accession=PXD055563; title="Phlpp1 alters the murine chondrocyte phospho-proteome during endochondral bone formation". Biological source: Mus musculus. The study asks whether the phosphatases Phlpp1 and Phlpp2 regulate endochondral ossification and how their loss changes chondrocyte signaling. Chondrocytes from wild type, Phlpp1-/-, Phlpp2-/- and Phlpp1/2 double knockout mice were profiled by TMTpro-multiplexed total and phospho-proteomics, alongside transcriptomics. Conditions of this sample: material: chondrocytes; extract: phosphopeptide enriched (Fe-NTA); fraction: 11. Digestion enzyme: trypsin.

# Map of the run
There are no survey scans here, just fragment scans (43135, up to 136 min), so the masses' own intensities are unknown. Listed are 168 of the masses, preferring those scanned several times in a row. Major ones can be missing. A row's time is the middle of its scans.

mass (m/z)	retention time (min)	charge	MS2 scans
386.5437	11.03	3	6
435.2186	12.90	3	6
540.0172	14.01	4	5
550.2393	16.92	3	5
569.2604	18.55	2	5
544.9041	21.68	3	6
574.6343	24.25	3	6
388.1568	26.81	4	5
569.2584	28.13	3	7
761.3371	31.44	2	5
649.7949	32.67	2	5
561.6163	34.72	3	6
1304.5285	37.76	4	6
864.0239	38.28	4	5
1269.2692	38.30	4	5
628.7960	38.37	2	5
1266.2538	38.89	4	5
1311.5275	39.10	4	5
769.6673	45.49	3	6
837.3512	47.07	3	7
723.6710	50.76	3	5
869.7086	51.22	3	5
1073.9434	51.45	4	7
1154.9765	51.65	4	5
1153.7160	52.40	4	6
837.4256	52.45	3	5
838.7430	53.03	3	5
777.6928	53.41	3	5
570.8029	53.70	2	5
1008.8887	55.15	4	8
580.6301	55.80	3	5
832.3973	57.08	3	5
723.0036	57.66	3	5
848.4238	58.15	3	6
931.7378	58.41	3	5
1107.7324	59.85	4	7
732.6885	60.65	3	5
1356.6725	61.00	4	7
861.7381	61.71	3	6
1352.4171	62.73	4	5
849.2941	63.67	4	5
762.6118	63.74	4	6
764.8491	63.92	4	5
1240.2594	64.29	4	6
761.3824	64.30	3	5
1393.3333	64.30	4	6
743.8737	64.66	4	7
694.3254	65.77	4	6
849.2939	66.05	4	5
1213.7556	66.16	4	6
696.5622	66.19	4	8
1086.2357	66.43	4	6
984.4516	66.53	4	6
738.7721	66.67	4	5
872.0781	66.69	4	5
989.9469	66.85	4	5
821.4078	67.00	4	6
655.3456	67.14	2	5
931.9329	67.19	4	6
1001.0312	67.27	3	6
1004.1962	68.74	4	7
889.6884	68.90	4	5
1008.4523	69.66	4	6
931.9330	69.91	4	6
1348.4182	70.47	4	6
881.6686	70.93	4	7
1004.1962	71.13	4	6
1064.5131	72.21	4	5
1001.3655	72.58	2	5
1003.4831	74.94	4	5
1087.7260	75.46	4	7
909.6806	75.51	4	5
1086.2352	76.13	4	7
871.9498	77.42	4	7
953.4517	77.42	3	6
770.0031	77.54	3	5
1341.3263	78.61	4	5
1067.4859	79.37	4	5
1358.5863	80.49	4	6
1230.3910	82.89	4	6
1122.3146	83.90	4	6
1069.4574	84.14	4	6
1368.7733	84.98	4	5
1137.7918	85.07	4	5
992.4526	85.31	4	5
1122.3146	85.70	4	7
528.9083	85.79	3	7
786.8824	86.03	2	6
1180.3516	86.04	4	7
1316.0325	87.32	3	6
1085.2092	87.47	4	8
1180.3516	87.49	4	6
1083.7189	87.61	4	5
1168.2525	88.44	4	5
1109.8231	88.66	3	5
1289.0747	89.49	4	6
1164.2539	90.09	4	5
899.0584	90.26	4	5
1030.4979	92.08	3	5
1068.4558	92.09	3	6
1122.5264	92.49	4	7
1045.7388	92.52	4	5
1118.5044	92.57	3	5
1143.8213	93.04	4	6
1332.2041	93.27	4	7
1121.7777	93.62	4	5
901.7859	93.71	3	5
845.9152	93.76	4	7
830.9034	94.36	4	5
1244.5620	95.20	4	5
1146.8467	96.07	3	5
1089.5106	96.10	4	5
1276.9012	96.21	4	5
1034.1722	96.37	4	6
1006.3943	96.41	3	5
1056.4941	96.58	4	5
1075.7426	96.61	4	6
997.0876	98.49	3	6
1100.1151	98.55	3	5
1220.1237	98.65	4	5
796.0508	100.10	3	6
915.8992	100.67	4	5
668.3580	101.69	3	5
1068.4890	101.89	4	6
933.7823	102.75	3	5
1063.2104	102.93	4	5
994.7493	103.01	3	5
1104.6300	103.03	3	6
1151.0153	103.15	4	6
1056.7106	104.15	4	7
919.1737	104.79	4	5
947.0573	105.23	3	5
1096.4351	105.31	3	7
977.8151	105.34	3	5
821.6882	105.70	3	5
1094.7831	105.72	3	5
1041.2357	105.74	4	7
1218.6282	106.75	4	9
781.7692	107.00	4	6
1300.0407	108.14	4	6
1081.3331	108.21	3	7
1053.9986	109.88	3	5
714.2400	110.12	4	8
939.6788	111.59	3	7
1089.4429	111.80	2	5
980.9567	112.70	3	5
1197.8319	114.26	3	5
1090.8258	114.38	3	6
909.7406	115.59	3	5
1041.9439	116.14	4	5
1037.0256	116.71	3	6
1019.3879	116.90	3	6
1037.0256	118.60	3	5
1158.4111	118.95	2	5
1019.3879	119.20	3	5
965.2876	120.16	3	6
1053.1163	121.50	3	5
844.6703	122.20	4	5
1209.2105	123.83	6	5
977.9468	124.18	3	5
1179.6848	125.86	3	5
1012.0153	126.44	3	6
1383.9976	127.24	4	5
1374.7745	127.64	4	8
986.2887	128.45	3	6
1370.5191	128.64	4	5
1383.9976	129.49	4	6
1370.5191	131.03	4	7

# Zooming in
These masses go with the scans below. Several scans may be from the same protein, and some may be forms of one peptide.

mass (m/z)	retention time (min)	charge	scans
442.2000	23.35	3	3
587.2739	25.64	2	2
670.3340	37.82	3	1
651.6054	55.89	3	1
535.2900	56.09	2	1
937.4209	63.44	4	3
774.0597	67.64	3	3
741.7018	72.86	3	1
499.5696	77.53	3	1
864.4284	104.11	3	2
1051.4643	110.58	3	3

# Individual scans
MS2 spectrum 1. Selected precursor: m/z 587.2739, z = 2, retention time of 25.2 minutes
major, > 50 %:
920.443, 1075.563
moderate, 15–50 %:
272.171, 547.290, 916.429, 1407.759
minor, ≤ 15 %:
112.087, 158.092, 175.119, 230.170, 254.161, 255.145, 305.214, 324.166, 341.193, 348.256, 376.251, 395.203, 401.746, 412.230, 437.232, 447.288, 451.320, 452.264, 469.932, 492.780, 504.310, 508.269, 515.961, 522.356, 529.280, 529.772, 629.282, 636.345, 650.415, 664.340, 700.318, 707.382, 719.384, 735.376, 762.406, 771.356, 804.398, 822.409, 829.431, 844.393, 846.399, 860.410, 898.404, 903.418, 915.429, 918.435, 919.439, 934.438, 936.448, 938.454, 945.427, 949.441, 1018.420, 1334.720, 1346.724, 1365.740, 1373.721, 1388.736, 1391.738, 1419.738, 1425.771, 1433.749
Matched peaks: imm. R-NH3 at 112.087; y1-NH3 at 158.092; y1 at 175.119; y2-H2O at 254.161; y2-NH3 at 255.145; y2 at 272.171; cleaved tag at 305.214; y3-H3PO4 at 341.193; a1 at 348.256; b1 at 376.251; y4-H3PO4 at 412.230; b2 at 447.288; b3 at 504.310; y6-H3PO4 at 629.282; a4 at 636.345; b4 at 664.340; y7-H3PO4 at 700.318; a5 at 707.382; b5 at 735.376; b6-H3PO4 at 804.398
Suggested sequence: [TMTpro]-AAGC[Carbamidomethyl]AS[Phospho]PR (prob. 99%)
Protein: Voltage-dependent P/Q-type calcium channel subunit alpha-1A (Cacna1a, P97445)

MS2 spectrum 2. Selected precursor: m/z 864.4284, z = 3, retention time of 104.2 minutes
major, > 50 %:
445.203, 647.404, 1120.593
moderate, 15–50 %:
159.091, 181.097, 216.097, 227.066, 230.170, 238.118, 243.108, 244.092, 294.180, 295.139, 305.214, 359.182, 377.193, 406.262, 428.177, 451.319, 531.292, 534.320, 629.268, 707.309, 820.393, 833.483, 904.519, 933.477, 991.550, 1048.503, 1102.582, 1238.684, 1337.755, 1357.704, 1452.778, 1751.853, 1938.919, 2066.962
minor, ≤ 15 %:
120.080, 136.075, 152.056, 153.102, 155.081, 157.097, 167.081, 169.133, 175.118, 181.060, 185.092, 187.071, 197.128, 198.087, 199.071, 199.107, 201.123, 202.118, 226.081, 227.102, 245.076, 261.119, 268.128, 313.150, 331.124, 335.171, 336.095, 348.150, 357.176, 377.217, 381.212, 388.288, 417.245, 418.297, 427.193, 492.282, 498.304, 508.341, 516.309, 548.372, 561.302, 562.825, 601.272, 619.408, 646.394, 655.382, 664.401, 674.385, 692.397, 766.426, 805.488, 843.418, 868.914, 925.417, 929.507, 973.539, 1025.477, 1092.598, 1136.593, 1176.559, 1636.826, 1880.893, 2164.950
Matched peaks: imm. W at 159.091; y2-H2O at 243.108; y2-NH3 at 244.092; y2 at 261.119; int PPV at 294.180; int PSQ-H2O at 295.139; cleaved tag at 305.214; int PSQ at 313.150; y3-NH3 at 331.124; int PGT[Phospho] at 336.095; y3 at 348.150; b1 at 406.262; y4-H2O at 427.193; y4-NH3 at 428.177; y4 at 445.203; int PPVPT at 492.282; b2-H2O at 516.309; b2 at 534.320; a3 at 619.408; int PGT[Phospho]PPV at 629.268; b3 at 647.404; a4 at 805.488; b4 at 833.483; y8 at 843.418; b5 at 904.519; b6-H2O at 973.539; b6 at 991.550; a7 at 1092.598; b7-H2O at 1102.582; b7 at 1120.593; y11 at 1136.593; b10-H3PO4 at 1357.704
Suggested sequence: [TMTpro]-TQLWASEPGT[Phospho]PPVPTSLPSQN (prob. 98%)
Protein: Serrate RNA effector molecule homolog (Srrt, Q99MR6)

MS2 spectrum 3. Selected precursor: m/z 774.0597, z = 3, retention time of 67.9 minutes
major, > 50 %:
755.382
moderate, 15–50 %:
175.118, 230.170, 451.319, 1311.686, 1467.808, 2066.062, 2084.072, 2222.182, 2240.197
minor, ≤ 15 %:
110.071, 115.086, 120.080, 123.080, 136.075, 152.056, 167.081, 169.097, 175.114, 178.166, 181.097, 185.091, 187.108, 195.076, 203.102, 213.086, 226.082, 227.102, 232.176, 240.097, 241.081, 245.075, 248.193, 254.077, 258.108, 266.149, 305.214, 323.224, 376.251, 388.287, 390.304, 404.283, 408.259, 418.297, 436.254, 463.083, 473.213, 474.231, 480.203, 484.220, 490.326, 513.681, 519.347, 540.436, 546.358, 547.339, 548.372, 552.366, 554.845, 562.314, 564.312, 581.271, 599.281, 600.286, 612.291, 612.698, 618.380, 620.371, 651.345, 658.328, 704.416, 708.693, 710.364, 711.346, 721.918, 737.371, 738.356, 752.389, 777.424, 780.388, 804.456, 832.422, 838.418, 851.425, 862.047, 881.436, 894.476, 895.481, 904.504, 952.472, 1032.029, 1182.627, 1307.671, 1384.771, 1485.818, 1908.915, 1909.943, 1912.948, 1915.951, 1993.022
Matched peaks: y1 at 175.118; int PPA at 266.149; cleaved tag at 305.214; a1 at 408.259; b1 at 436.254; y3-NH3 at 473.213; int PAWE at 484.220; b2 at 564.312; int PPAWE at 581.271; b3 at 651.345; y5 at 658.328; y6-H2O at 737.371; y6-NH3 at 738.356; a4 at 752.389; y6 at 755.382; b4 at 780.388; y7-H3PO4 at 838.418; b5 at 881.436; b6 at 952.472; b7 at 1384.771; b8-H3PO4 at 1467.808
Suggested sequence: [TMTpro]-MQSETAK[TMTpro]T[Phospho]PPAWER (prob. 99%)
Protein: Centromere protein C (Cenpc, P49452)

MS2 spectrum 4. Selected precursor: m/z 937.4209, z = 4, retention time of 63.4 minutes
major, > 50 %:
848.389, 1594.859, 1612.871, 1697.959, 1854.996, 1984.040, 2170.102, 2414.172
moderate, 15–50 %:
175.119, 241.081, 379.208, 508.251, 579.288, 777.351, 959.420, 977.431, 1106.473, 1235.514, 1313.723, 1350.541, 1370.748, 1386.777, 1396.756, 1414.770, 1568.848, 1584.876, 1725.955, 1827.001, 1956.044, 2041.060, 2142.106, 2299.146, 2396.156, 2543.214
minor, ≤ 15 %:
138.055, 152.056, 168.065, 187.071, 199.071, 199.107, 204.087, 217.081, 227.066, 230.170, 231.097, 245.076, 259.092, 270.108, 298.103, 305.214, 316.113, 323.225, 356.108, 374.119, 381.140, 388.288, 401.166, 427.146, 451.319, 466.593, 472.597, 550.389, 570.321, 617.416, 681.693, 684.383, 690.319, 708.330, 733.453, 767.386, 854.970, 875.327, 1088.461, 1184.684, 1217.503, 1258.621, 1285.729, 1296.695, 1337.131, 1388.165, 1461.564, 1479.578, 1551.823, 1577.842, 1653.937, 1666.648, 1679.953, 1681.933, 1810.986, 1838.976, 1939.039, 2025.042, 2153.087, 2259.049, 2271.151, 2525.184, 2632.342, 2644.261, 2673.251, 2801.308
Matched peaks: y1 at 175.119; int GE at 187.071; int PT at 199.107; int ED-CO at 217.081; int ED-H2O at 227.066; int ET at 231.097; int EE-H2O at 241.081; int ED at 245.076; int EE at 259.092; int EEG-H2O at 298.103; cleaved tag at 305.214; int EEG at 316.113; int EED-H2O at 356.108; int EED at 374.119; y3 at 379.208; y4 at 508.251; y5 at 579.288; b2 at 617.416; y6-H2O at 690.319; y6 at 708.330; y7-H3PO4 at 777.351; y8-H3PO4 at 848.389; b14-NH3²⁺ at 854.970; y7 at 875.327; y9-H3PO4 at 977.431; y10-H3PO4 at 1106.473; b9 at 1184.684; y11-H3PO4 at 1235.514; a10 at 1285.729; b10-NH3 at 1296.695; b10 at 1313.723; y12-H3PO4 at 1350.541; a11 at 1386.777; b11-H2O at 1396.756; b11 at 1414.770; y13-H3PO4 at 1479.578; a13 at 1584.876; b13-H2O at 1594.859; b13 at 1612.871; a14 at 1697.959; b14 at 1725.955; a15 at 1827.001; b15 at 1854.996; a16 at 1956.044; b16 at 1984.040; b17 at 2041.060; a18 at 2142.106; b18-NH3 at 2153.087; b18 at 2170.102; a19 at 2271.151; b19 at 2299.146; b20-H2O at 2396.156; b20 at 2414.172; b21-H2O at 2525.184; b21 at 2543.214; b23 at 2801.308
Suggested sequence: [TMTpro]-RRPGASPTGETPTIEEGEEDEEEAS[Phospho]EAEGFR (prob. 99%)
Protein: Anion exchange protein 2 (Slc4a2, P13808)

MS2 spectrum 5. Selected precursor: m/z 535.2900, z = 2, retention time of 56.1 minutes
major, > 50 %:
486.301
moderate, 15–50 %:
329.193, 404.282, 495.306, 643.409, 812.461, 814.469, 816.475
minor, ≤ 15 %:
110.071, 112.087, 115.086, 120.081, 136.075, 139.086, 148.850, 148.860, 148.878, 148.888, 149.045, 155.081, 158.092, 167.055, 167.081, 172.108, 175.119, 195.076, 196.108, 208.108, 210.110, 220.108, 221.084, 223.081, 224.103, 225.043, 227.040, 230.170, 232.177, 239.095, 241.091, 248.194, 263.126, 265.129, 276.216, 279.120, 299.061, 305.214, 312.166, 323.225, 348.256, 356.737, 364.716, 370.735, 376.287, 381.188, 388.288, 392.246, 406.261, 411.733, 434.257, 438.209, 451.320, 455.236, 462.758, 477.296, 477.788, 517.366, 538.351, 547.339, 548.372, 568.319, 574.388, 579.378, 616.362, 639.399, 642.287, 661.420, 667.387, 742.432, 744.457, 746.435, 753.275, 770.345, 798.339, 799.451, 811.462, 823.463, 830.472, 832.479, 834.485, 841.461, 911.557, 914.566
Matched peaks: imm. R-NH3 at 112.087; y1-NH3 at 158.092; y1 at 175.119; cleaved tag at 305.214; y3-NH3 at 312.166; y3 at 329.193; a1 at 376.287; b1 at 404.282; y5-H3PO4 at 455.236; precursor-H3PO4²⁺ at 486.301; b2 at 517.366; y6-H3PO4 at 568.319; b3 at 574.388; b4-H3PO4 at 643.409
Suggested sequence: [TMTpro]-VLGS[Phospho]PGR (prob. 95%)
Protein: Ubiquitin carboxyl-terminal hydrolase 37 (Usp37, Q8C0R0)

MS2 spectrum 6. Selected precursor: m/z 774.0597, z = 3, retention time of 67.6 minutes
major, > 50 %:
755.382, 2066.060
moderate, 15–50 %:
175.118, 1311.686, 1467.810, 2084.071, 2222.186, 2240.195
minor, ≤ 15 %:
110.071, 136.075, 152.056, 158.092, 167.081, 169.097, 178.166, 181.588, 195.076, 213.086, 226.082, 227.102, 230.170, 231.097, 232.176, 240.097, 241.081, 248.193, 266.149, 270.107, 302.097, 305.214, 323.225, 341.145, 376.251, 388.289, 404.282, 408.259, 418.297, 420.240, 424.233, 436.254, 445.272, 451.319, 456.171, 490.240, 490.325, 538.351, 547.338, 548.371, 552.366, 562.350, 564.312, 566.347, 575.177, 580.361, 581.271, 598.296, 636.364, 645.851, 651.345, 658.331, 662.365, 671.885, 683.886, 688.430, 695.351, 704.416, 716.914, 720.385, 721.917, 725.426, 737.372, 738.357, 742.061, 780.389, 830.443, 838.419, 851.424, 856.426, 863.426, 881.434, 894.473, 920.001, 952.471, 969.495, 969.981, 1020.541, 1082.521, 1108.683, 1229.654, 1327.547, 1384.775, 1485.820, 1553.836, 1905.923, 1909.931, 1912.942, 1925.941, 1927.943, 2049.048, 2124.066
Same precursor as scan 3 and at about the same time. The peaks in common include that scan's b3, b4, b5, b6, b7, y1, y5 and y6.
Matched peaks: y1-NH3 at 158.092; y1 at 175.118; int PPA at 266.149; cleaved tag at 305.214; a1 at 408.259; b1 at 436.254; y3 at 490.240; b2 at 564.312; int PPAWE at 581.271; b3 at 651.345; y5 at 658.331; b7-H2O²⁺ at 683.886; y6-H2O at 737.372; y6-NH3 at 738.357; y6 at 755.382; b4 at 780.389; y7-H3PO4 at 838.419; b5-H2O at 863.426; b5 at 881.434; b6 at 952.471; b7 at 1384.775; b8-H3PO4 at 1467.810
Suggested sequence: [TMTpro]-MQSETAK[TMTpro]T[Phospho]PPAWER (prob. 98%)
Protein: Centromere protein C (Cenpc, P49452)

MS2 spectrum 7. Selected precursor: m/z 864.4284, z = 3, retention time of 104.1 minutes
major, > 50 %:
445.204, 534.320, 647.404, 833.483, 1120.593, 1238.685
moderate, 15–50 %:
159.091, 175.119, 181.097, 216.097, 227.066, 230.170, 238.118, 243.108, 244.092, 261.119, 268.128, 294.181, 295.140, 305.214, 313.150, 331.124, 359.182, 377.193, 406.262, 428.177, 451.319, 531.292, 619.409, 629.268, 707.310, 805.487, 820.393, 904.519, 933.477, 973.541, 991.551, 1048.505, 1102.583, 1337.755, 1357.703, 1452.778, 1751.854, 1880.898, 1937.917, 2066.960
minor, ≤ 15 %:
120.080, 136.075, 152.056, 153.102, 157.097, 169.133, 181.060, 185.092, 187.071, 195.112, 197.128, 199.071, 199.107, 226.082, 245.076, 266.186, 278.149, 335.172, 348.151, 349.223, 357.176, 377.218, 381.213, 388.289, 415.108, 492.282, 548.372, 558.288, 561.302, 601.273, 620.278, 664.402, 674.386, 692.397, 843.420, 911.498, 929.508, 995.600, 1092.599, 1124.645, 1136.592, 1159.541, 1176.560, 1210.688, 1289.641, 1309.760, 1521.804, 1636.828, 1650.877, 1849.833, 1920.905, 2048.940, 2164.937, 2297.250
The same precursor as scan 2 and at about the same time. Shared peaks include scan 2's b5, b6, b7, y2, y3, y4, y8 and y11.
Matched peaks: imm. W at 159.091; y2-H2O at 243.108; y2-NH3 at 244.092; y2 at 261.119; int PPV at 294.181; int PSQ-H2O at 295.140; cleaved tag at 305.214; int PSQ at 313.150; y3-NH3 at 331.124; y3 at 348.151; b1 at 406.262; y4-NH3 at 428.177; y4 at 445.204; int PPVPT at 492.282; b2 at 534.320; y5 at 558.288; a3 at 619.409; int PGT[Phospho]PPV at 629.268; b3 at 647.404; a4 at 805.487; b4 at 833.483; y8 at 843.420; b5 at 904.519; b6-H2O at 973.541; b6 at 991.551; a7 at 1092.599; b7-H2O at 1102.583; b7 at 1120.593; y11 at 1136.592; b10-H3PO4 at 1357.703; b13-H3PO4 at 1650.877
Suggested sequence: [TMTpro]-TQLWASEPGT[Phospho]PPVPTSLPSQN (prob. 98%)
Protein: Serrate RNA effector molecule homolog (Srrt, Q99MR6)

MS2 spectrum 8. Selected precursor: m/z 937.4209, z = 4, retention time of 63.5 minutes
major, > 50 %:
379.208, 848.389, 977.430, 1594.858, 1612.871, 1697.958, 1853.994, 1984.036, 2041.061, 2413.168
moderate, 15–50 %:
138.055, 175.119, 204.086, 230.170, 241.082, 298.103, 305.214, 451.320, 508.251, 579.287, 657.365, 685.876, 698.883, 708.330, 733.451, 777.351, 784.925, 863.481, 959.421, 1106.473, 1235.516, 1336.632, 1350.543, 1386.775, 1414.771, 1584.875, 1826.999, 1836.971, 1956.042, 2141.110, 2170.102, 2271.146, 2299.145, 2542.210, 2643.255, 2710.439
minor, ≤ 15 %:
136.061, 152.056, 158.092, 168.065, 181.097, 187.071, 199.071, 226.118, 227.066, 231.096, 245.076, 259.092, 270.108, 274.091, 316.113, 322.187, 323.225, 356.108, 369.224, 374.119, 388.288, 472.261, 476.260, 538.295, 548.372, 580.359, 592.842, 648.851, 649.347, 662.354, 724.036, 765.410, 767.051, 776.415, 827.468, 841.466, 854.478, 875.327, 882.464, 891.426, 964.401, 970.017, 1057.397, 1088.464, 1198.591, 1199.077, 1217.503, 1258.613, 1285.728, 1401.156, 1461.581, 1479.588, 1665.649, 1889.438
The same precursor as scan 4 and at about the same time. Shared peaks include scan 4's b18, b19, y1, y3, y4, y5, y6 and y7.
Matched peaks: y1-NH3 at 158.092; y1 at 175.119; int GE at 187.071; int PGA at 226.118; int ED-H2O at 227.066; int ET at 231.096; int EE-H2O at 241.082; int ED at 245.076; int EE at 259.092; int EEG-H2O at 298.103; cleaved tag at 305.214; int EEG at 316.113; y2 at 322.187; int EED-H2O at 356.108; int EED at 374.119; y3 at 379.208; b11³⁺ at 472.261; y4 at 508.251; b13³⁺ at 538.295; y5 at 579.287; b9²⁺ at 592.842; b10-NH3²⁺ at 648.851; b10-NH3²⁺ 13C at 649.347; b10²⁺ at 657.365; b11-H2O²⁺ at 698.883; y6 at 708.330; b18³⁺ at 724.036; b19³⁺ at 767.051; y7-H3PO4 at 777.351; y8-H3PO4 at 848.389; b14-H2O²⁺ at 854.478; b14²⁺ at 863.481; y7 at 875.327; b22³⁺ at 891.426; y9-H3PO4 at 977.430; y9-H2O at 1057.397; y10-H3PO4 at 1106.473; b20-H2O²⁺ at 1198.591; b20-NH3²⁺ at 1199.077; y11-H3PO4 at 1235.516; b22²⁺ at 1336.632; y12-H3PO4 at 1350.543; a11 at 1386.775; b23²⁺ at 1401.156; b11 at 1414.771; y13-H3PO4 at 1479.588; a13 at 1584.875; b13-H2O at 1594.858; b13 at 1612.871; y15-H3PO4 at 1665.649; b15-H2O at 1836.971; a16 at 1956.042; b16 at 1984.036; b17 at 2041.061; b18 at 2170.102; a19 at 2271.146; b19 at 2299.145
Suggested sequence: [TMTpro]-RRPGASPTGETPTIEEGEEDEEEAS[Phospho]EAEGFR (prob. 99%)
Protein: Anion exchange protein 2 (Slc4a2, P13808)

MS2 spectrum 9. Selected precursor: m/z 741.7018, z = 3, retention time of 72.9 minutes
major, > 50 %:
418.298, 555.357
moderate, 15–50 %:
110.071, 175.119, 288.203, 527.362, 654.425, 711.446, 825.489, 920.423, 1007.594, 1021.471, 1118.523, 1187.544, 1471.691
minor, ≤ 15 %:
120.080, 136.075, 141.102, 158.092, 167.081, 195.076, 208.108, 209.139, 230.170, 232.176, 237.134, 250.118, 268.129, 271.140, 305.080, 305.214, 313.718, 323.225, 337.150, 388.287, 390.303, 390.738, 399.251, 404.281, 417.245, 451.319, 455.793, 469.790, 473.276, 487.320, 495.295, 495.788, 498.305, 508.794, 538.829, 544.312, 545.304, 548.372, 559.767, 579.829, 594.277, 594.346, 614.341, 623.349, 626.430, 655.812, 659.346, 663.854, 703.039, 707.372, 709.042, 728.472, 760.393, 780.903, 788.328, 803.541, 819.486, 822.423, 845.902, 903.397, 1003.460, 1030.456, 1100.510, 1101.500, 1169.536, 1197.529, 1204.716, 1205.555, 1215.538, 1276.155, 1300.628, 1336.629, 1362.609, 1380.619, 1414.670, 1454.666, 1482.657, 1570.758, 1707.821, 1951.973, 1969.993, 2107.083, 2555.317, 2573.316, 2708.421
Matched peaks: imm. H at 110.071; y1-NH3 at 158.092; y1 at 175.119; int HV-CO at 209.139; int HV at 237.134; int VGN at 271.140; y2 at 288.203; cleaved tag at 305.214; a1 at 390.303; y3 at 417.245; b1 at 418.298; b6²⁺ at 469.790; a2 at 527.362; y4 at 545.304; b2 at 555.357; y9²⁺ at 559.767; y10-H3PO4²⁺ at 594.277; a3 at 626.430; b3 at 654.425; y5 at 659.346; precursor-H3PO4³⁺ at 709.042; b4 at 711.446; y6 at 760.393; b5 at 825.489; y15²⁺ at 903.397; y7 at 920.423; y8-H2O at 1003.460; b7-H3PO4 at 1007.594; y8 at 1021.471; y9-H2O at 1100.510; y9-NH3 at 1101.500; y9 at 1118.523; y10-H3PO4 at 1187.544; y11-H3PO4 at 1300.628; y12-H3PO4 at 1414.670; y13-H3PO4 at 1471.691; y14-H3PO4 at 1570.758; y15-H3PO4 at 1707.821
Suggested sequence: [TMTpro]-LHVGNIS[Phospho]PTC[Carbamidomethyl]TNQELR (prob. 99%)
Protein: RNA-binding protein 4B (Rbm4b, Q8VE92) (or a close relative)

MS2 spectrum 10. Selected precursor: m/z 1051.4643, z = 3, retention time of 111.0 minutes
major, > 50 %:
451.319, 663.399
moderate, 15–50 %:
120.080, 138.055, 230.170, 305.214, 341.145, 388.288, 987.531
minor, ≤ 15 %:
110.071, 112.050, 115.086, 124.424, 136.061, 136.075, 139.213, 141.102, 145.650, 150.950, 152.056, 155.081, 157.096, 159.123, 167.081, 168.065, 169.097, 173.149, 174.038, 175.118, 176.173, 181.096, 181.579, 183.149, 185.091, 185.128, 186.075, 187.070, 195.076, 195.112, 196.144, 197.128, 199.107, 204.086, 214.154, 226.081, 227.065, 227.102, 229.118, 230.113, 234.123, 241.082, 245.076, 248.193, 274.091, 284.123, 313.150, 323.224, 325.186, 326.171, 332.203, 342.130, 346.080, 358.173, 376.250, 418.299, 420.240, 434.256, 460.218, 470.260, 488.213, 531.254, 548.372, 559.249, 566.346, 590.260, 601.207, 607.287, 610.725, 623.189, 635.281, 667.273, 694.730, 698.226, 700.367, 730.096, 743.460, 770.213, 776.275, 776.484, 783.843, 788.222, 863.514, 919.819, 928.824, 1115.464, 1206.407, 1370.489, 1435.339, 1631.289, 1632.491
Matched peaks: -
Suggested sequence: none found

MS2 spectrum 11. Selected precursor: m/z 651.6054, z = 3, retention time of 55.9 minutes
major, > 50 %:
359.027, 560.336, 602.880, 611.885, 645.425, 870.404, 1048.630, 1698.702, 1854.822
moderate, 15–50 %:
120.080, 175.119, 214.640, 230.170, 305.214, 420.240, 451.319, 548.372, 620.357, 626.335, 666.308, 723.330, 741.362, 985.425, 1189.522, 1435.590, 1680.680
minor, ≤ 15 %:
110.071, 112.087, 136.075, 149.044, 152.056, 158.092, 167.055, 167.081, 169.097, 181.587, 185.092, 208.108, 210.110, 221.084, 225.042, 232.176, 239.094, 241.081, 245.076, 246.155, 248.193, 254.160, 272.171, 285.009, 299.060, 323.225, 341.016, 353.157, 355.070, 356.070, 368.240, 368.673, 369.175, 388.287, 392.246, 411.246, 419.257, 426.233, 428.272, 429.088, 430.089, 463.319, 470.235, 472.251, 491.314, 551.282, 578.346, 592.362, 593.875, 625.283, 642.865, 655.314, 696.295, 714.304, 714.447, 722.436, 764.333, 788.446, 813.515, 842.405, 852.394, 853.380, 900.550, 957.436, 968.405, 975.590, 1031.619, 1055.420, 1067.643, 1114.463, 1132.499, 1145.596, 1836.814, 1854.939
Matched peaks: imm. R-NH3 at 112.087; imm. F at 120.080; y1-NH3 at 158.092; y1 at 175.119; y3²⁺ at 214.640; cleaved tag at 305.214; a1 at 392.246; y3-NH3 at 411.246; b1 at 420.240; y3 at 428.272; b2 at 551.282; y5-H3PO4 at 626.335; b3 at 666.308; b4 at 723.330; y6-H3PO4 at 741.362; a5 at 842.405; b5-H2O at 852.394; b5 at 870.404; a6 at 957.436; b6 at 985.425; b7 at 1114.463; y9-H3PO4 at 1132.499; y10-H3PO4 at 1189.522; y12-H3PO4 at 1435.590
Suggested sequence: [TMTpro]-DMDGFDEDS[Phospho]EPRR (prob. 99%)
Protein: 45 kDa calcium-binding protein (Sdf4, Q61112)

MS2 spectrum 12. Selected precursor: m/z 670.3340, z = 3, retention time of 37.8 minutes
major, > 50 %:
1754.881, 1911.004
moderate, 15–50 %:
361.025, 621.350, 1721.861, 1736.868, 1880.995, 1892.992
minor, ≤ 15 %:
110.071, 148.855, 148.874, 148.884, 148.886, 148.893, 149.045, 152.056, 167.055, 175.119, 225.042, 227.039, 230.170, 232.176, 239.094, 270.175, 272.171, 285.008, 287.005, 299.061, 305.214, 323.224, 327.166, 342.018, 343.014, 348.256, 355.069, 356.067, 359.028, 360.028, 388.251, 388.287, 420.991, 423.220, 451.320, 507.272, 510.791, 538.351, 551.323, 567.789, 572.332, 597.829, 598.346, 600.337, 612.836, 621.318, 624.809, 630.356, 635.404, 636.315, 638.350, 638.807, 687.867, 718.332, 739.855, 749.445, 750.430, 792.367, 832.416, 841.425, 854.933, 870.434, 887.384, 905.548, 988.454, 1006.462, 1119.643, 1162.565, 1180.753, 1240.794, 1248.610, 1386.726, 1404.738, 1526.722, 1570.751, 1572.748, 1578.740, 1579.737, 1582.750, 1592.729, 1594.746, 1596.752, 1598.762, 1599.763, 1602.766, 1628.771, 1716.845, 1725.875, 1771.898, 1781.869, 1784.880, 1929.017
Matched peaks: cleaved tag at 305.214; y1 at 451.320; b2 at 507.272; y6²⁺ at 510.791; y2 at 538.351; y7-H2O²⁺ at 551.323; y3 at 635.404; b3 at 636.315; y9-H3PO4²⁺ at 638.350; b9-H3PO4²⁺ at 638.807; y4 at 749.445; b5-H3PO4 at 792.367; y5 at 905.548; b7-H3PO4 at 1006.462; y7 at 1119.643; b8-H3PO4 at 1162.565; y10-H3PO4 at 1404.738
Suggested sequence: [TMTpro]-SDESS[Phospho]VDRNPSK[TMTpro] (prob. 50%); else [TMTpro]-SDES[Phospho]SVDRNPSK[TMTpro] (prob. 40%)
Positional isomers that this scan does not fully resolve.
Protein: Centromere protein C (Cenpc, P49452)

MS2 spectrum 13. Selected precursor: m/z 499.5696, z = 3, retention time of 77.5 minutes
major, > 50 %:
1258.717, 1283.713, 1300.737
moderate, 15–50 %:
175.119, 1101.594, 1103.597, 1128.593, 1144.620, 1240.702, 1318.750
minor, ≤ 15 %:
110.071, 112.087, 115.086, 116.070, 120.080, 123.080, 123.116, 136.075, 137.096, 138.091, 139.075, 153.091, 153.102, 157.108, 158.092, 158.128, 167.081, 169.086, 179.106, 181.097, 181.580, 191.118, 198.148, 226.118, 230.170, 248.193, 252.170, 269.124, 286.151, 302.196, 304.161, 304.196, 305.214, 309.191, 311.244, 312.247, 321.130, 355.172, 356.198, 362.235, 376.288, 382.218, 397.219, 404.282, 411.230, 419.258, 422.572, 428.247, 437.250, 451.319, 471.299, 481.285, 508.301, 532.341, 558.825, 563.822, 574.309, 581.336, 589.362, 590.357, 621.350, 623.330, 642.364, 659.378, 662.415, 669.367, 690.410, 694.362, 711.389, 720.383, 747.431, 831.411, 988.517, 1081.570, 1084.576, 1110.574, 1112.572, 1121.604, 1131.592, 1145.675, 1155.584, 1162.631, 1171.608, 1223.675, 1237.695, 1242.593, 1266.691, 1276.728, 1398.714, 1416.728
Matched peaks: imm. R-NH3 at 112.087; y1-H2O at 157.108; y1-NH3 at 158.092; y1 at 175.119; cleaved tag at 305.214; b1 at 362.235; b3 at 532.341; a5 at 662.415; b5 at 690.410
Suggested sequence: [TMTpro]-GVAASRS[Phospho]QT[Phospho]R (prob. 75%); else [TMTpro]-GVAAS[Phospho]RS[Phospho]QTR (prob. 10%); else [TMTpro]-GVAAS[Phospho]RSQT[Phospho]R (prob. 5%)
Positional isomers that this scan does not fully resolve.
Protein: Isoform 3 of Calcyphosin-2 (Caps2, Q8BUG5-3)

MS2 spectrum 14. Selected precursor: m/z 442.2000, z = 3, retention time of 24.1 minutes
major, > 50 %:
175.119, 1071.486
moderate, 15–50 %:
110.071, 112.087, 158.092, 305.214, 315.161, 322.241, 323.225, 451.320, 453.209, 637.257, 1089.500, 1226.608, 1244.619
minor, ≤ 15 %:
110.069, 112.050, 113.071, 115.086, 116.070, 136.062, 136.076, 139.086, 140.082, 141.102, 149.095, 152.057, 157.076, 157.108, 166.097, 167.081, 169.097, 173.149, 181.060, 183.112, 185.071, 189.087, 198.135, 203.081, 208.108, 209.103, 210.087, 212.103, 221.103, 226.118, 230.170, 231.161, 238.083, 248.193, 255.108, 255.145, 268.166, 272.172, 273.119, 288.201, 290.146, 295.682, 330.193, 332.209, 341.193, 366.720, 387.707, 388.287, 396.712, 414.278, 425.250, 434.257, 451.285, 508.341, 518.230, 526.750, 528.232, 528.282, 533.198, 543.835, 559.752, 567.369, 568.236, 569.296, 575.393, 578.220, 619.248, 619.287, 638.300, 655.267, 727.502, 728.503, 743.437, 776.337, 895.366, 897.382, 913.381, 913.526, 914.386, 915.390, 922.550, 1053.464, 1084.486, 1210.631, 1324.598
Matched peaks: imm. R-NH3 at 112.087; imm. Y at 136.076; y1-H2O at 157.108; y1-NH3 at 158.092; y1 at 175.119; y2-NH3 at 273.119; y2 at 290.146; b2²⁺ at 295.682; cleaved tag at 305.214; b3-H3PO4²⁺ at 330.193; b4-H3PO4²⁺ at 387.707; b1 at 434.257; y3 at 453.209; b5²⁺ at 518.230; b6-H3PO4²⁺ at 526.750; y4 at 568.236; y5-H3PO4 at 637.257
Suggested sequence: [TMTpro]-ERS[Phospho]DYDR (prob. 99%)
Protein: Serrate RNA effector molecule homolog (Srrt, Q99MR6)

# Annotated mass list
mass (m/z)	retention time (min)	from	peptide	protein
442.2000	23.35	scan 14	[TMTpro]-ERS[Phospho]DYDR	Srrt
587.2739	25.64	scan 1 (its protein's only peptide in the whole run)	[TMTpro]-AAGC[Carbamidomethyl]AS[Phospho]PR	Cacna1a (rests on one peptide)
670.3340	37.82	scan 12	[TMTpro]-SDESS[Phospho]VDRNPSK[TMTpro] (site uncertain)	Cenpc
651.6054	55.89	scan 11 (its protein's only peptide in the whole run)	[TMTpro]-DMDGFDEDS[Phospho]EPRR	Sdf4 (rests on one peptide)
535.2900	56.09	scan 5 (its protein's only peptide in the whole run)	[TMTpro]-VLGS[Phospho]PGR	Usp37 (rests on one peptide)
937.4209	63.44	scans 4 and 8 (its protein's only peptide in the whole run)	[TMTpro]-RRPGASPTGETPTIEEGEEDEEEAS[Phospho]EAEGFR	Slc4a2 (rests on one peptide)
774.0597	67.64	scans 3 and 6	[TMTpro]-MQSETAK[TMTpro]T[Phospho]PPAWER	Cenpc
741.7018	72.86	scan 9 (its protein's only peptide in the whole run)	[TMTpro]-LHVGNIS[Phospho]PTC[Carbamidomethyl]TNQELR	Rbm4b (or a close relative) (rests on one peptide)
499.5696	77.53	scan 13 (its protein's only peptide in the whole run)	[TMTpro]-GVAASRS[Phospho]QT[Phospho]R (site uncertain)	Caps2 (rests on one peptide)
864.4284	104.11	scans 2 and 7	[TMTpro]-TQLWASEPGT[Phospho]PPVPTSLPSQN	Srrt
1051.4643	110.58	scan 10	no label	-

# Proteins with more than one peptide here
- Scans 2, 7 and 14: 2 peptides of Serrate RNA effector molecule homolog (Srrt, Q99MR6). These scans cover residues 19-25 and 534-554 of its 875 residues.
- Scans 3, 6 and 12: 2 peptides of Centromere protein C (Cenpc, P49452). These scans cover residues 368-381 and 502-513 of its 906 residues.